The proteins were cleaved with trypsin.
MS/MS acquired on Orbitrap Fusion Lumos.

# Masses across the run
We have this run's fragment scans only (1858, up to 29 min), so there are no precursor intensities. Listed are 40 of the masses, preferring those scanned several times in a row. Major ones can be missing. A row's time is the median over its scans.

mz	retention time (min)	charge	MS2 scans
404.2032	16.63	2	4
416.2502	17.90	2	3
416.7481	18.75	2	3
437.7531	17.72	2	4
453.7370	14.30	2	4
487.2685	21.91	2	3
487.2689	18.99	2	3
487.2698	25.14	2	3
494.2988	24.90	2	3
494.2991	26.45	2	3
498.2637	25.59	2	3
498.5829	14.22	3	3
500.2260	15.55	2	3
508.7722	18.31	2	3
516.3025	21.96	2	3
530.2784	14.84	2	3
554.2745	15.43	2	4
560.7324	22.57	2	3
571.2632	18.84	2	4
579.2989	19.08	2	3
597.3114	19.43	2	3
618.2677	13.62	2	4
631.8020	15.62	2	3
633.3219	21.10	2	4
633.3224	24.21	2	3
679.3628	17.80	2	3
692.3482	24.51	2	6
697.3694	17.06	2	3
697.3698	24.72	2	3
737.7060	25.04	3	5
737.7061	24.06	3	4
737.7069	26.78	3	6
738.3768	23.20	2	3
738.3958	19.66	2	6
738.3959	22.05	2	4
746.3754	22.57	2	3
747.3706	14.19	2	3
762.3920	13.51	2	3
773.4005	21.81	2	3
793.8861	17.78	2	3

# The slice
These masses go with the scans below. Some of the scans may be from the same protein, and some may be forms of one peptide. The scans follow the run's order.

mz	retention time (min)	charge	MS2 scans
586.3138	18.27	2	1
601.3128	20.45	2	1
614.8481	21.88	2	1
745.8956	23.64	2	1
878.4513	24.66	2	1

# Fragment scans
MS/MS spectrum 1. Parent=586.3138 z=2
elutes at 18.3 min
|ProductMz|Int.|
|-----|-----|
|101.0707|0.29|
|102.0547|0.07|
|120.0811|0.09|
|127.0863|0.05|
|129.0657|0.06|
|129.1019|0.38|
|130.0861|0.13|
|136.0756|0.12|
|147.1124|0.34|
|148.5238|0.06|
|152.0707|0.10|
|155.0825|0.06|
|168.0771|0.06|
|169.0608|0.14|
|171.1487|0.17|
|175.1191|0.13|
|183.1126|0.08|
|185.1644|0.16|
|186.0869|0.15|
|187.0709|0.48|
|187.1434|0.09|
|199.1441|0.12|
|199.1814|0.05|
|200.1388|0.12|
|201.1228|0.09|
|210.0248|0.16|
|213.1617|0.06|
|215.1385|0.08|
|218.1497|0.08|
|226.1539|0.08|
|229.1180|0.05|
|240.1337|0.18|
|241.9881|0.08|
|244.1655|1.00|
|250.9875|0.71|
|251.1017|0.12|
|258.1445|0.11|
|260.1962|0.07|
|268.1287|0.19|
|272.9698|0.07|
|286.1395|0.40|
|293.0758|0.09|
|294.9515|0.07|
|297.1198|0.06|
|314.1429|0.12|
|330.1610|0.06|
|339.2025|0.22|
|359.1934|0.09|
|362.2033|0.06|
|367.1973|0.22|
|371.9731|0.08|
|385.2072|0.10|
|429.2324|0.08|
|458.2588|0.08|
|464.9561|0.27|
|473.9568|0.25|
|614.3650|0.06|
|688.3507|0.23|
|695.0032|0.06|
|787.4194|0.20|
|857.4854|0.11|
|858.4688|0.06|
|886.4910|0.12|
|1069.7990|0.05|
Leading candidate: EGVVVTEVDPK [almost certain, 99%]
Peak labels:
mz,ion
244.1655,y2
187.0709,b2
286.1395,b3
129.1019,y1-18
147.1124,y1
688.3507,y6
367.1973,b4-18
787.4194,y7
268.1287,b3-18
171.1487,VV-28 internal
169.0608,b2-18
130.0861,y1-17
199.1441,VV internal
886.4910,y8
258.1445,a3
385.2072,b4
359.1934,y3
201.1228,VT internal
183.1126,VT-18 internal
226.1539,y2-18
458.2588,y4
429.2324,VVTE internal
102.0547,a1
229.1180,EV internal

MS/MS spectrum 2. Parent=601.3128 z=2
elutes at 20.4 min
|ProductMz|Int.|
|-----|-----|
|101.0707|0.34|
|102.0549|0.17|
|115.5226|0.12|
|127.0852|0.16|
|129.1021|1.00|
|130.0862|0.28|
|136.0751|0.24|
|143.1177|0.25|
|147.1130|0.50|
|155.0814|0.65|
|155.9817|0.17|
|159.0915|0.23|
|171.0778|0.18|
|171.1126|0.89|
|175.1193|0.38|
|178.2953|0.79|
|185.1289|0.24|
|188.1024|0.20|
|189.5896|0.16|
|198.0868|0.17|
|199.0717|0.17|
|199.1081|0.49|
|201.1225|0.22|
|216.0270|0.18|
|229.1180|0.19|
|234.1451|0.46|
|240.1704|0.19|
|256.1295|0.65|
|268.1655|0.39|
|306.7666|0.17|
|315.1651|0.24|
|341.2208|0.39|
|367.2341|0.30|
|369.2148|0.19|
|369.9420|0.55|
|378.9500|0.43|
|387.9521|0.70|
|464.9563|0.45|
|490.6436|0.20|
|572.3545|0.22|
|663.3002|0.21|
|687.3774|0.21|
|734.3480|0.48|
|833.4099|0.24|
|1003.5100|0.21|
Leading candidate: TPGLVAGDAWSK [almost certain, 99%]
Peak labels:
mz,ion
129.1021,y1-18
171.1126,a2
256.1295,b3
147.1130,y1
199.1081,b2
734.3480,y7
234.1451,y2
268.1655,PGL internal
341.2208,a4
367.2341,PGLV internal
130.0862,y1-17
833.4099,y8
159.0915,imm. W
369.2148,b4

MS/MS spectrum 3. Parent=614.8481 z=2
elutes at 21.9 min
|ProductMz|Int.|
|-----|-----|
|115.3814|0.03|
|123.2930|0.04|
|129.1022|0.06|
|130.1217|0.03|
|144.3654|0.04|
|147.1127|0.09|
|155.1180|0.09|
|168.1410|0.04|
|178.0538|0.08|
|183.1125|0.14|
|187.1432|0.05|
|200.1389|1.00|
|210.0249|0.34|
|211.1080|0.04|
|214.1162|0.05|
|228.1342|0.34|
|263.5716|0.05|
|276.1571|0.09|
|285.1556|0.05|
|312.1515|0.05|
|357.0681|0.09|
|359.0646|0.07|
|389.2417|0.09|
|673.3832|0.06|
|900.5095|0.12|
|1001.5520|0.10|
Leading candidate: NLTGAVNAVIEK [almost certain, 99%]
Peak labels:
mz,ion
200.1389,a2
228.1342,b2
900.5095,y9
1001.5520,y10
147.1127,y1
389.2417,y3
276.1571,y2
129.1022,y1-18
673.3832,y6
285.1556,AVN internal
214.1162,VN internal
312.1515,b3-17
211.1080,b2-17

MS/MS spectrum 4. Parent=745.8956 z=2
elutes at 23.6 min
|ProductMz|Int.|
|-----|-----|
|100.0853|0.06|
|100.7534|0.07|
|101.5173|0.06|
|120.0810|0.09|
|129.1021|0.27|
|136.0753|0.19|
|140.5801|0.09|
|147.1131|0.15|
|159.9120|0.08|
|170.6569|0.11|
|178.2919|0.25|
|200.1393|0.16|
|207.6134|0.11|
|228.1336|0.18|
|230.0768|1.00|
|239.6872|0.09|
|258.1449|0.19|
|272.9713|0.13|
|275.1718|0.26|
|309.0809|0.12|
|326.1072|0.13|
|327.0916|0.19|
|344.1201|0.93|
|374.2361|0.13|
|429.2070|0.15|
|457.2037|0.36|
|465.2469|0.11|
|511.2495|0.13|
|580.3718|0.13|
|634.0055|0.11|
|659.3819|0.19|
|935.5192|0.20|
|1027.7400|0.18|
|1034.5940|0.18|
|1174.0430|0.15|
Leading candidate: NDNIVYIGDLVQK [almost certain, 99%]
Peak labels:
mz,ion
230.0768,b2
344.1201,b3
457.2037,b4
129.1021,y1-18
275.1718,y2
935.5192,y8
327.0916,b3-17
136.0753,imm. Y
258.1449,y2-17
228.1336,NI internal
1034.5940,y9
200.1393,NI-28 internal
429.2070,a4
147.1131,y1
374.2361,y3
326.1072,b3-18

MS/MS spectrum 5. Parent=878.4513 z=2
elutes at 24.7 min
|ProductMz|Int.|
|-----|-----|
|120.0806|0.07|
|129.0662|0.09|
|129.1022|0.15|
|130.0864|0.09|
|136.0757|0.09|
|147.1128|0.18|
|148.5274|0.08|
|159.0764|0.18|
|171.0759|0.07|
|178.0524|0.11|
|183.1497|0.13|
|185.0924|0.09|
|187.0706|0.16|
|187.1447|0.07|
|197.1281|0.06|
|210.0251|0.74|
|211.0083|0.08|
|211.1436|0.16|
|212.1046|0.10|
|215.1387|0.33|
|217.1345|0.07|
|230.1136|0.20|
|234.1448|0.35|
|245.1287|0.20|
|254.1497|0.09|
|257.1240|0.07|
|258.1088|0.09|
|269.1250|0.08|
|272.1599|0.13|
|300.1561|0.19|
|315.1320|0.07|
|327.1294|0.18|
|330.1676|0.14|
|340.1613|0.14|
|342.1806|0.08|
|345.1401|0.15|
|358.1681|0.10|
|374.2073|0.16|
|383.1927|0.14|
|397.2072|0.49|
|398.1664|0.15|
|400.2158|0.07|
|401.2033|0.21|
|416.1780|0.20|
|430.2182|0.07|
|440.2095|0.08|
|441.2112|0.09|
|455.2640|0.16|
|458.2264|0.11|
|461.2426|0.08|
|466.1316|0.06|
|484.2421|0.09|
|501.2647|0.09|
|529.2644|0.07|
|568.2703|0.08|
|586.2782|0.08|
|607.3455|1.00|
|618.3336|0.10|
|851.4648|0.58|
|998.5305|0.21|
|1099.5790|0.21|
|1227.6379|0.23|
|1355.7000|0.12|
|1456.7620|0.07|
Leading candidate: ADITGAGATFPFPIYSK [almost certain, 99%]
Peak labels:
mz,ion
607.3455,y5
851.4648,y7
397.2072,y3
234.1448,y2
215.1387,IT internal
1227.6379,y11
401.2033,b4
1099.5790,y9
998.5305,y8
230.1136,TGA internal
245.1287,FP internal
300.1561,b3
147.1128,y1
159.0764,a2
187.0706,b2
374.2073,PIY internal
211.1436,PI internal
455.2640,PFPI internal
129.1022,y1-18
330.1676,DIT internal
383.1927,b4-18
183.1497,PI-28 internal
272.1599,a3
1355.7000,y13
458.2264,b5
212.1046,TGA-18 internal
129.0662,GA internal
130.0864,y1-17
501.2647,a6
136.0757,imm. Y
461.2426,PIYS internal
342.1806,PFP internal
568.2703,b7-18
440.2095,b5-18
586.2782,b7
120.0806,imm. F
529.2644,b6
1456.7620,y14
187.1447,IT-28 internal
217.1345,FP-28 internal
257.1240,GAGA internal
197.1281,IT-18 internal

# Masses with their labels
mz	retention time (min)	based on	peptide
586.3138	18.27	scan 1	EGVVVTEVDPK
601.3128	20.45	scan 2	TPGLVAGDAWSK
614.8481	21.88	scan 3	NLTGAVNAVIEK
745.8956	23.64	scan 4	NDNIVYIGDLVQK
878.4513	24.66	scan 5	ADITGAGATFPFPIYSK